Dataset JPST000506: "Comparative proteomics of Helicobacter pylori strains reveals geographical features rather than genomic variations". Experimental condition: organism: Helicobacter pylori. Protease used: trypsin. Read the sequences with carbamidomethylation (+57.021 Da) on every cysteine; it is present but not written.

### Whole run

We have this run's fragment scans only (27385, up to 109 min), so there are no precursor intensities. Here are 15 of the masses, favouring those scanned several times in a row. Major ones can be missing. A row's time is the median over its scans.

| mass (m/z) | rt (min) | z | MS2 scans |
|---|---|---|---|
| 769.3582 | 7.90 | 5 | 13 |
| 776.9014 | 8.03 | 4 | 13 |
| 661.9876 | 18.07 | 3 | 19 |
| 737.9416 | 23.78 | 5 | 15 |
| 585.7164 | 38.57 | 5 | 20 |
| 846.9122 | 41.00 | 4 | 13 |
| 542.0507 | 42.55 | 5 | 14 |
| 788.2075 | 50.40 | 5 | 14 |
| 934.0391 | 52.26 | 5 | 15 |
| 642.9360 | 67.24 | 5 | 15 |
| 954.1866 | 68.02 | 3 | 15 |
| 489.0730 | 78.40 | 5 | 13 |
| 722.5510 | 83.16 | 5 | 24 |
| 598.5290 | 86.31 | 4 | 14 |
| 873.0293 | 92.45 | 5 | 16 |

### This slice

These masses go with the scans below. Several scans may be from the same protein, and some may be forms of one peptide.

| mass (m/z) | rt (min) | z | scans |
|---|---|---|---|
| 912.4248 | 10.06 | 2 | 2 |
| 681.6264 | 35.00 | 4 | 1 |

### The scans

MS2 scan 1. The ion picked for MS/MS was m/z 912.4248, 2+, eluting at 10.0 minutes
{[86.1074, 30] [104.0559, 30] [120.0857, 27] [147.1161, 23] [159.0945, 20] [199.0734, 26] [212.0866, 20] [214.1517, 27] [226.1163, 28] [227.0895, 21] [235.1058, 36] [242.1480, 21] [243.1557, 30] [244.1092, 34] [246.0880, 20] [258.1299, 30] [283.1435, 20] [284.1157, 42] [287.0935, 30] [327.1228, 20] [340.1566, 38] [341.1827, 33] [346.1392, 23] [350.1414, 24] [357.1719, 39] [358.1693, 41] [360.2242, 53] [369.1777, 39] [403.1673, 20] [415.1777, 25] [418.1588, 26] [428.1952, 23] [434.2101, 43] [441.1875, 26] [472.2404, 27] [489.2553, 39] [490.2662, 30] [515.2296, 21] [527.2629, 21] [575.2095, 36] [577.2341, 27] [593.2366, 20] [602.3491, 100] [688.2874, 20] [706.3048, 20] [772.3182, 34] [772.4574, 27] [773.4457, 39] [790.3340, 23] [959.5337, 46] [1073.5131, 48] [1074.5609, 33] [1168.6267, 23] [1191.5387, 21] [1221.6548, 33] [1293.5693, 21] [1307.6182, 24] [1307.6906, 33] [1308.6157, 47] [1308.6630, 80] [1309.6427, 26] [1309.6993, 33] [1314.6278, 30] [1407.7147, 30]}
Interpreted peaks: 147.12 y1 +K | 773.45 y7 | 959.53 y8 +W | 1074.56 y9 +D | 1308.66 y11 +SF | 1407.71 y12 +V | 246.09 b3 +MGG | 472.24 y4-H2O | 104.06 M immonium | 159.09 W immonium
Best candidate: MGGNGVSFDWGILEN(deam)VK
Certainty: low, 40%
Other candidates: MGGN(deam)GVSFDWGILENVK [very low, 5%]; another sequence or form [low, 55%]
From: Multifunctional fusion protein (trpCF, A0ABD7CDB3), if the peptide is right

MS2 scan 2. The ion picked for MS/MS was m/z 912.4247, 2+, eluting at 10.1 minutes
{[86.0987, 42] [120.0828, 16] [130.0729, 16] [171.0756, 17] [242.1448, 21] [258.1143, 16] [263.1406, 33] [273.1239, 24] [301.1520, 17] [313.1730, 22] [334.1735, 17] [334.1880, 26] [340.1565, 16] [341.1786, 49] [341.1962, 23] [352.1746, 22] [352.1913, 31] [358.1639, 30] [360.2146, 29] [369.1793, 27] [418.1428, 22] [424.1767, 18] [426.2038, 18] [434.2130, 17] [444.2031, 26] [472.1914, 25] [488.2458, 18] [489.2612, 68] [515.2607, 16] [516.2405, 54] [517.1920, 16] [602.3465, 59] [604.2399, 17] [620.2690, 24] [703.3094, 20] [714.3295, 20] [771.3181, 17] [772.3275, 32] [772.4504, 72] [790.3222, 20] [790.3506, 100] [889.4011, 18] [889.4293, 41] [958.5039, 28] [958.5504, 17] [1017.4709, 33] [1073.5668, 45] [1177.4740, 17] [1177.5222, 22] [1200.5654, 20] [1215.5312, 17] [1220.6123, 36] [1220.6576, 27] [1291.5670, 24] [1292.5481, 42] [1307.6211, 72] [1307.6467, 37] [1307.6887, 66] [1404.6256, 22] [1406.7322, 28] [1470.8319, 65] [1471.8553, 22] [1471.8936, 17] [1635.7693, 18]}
Interpreted peaks: 360.21 y3 +NVK | 489.26 y4 +E | 602.35 y5 +L | 772.45 y7 +GI | 958.55 y8 +W | 1073.57 y9 +D | 1220.61 y10 +F | 1307.65 y11 +S | 1406.73 y12 +V | 1635.77 y15 +GN(deam)G | 418.14 b5 | 604.24 b7 +VS | 334.17 internal VSF | 86.10 L/I immonium | 120.08 F immonium
Best candidate: MGGN(deam)GVSFDWGILENVK
Certainty: high, 95%
From: Multifunctional fusion protein (trpCF, A0ABD7CDB3)

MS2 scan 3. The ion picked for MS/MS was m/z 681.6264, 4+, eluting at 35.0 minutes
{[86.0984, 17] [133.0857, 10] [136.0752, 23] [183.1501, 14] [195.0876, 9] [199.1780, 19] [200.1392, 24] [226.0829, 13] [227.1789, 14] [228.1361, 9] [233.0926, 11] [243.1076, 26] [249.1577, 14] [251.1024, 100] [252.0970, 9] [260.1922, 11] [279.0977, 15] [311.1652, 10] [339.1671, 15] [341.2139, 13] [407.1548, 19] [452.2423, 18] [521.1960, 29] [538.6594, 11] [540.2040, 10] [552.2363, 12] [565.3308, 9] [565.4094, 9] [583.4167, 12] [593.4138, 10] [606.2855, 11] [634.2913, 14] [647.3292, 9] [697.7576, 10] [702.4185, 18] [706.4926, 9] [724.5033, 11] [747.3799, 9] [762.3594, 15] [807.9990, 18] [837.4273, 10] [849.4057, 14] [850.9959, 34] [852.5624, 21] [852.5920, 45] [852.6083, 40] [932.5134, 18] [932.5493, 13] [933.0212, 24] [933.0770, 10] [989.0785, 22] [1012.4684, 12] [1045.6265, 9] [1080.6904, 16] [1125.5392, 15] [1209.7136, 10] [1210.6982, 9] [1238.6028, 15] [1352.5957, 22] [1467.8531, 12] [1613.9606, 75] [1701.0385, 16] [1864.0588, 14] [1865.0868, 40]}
Interpreted peaks: 260.19 y2 +LK | 583.42 y5 +PLI | 852.61 y7 +IR | 702.42 y12++ | 1613.96 y14 +PL | 538.66 y14+++ | 1701.04 y15 +S | 851.00 y15++ | 1864.06 y16 +Y | 932.55 y16++ | 989.08 y17++ +L | 1045.63 y18++ +L | 279.10 b2 +DY | 407.15 b3 +Q | 521.20 b4 +N | 634.29 b5 +I | 747.38 b6 +L | 251.10 a2 | 606.29 a5 | 195.09 internal GH | 200.14 internal NI-CO | 228.14 internal NI | 243.11 internal QN | 86.10 L/I immonium | 136.08 Y immonium
Best candidate: DYQNILLYSPLGHELDIRPLILK
Certainty: very high, 99%
From: 5-formyltetrahydrofolate cyclo-ligase (B0X56_01045, A0ABD6QYP8)

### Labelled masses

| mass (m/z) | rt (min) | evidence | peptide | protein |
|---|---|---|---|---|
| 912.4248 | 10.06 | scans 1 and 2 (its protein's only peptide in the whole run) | MGGN(deam)GVSFDWGILENVK | trpCF (rests on one peptide) |
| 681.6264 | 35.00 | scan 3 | DYQNILLYSPLGHELDIRPLILK | 5-formyltetrahydrofolate cyclo-ligase (A0ABD6QYP8) |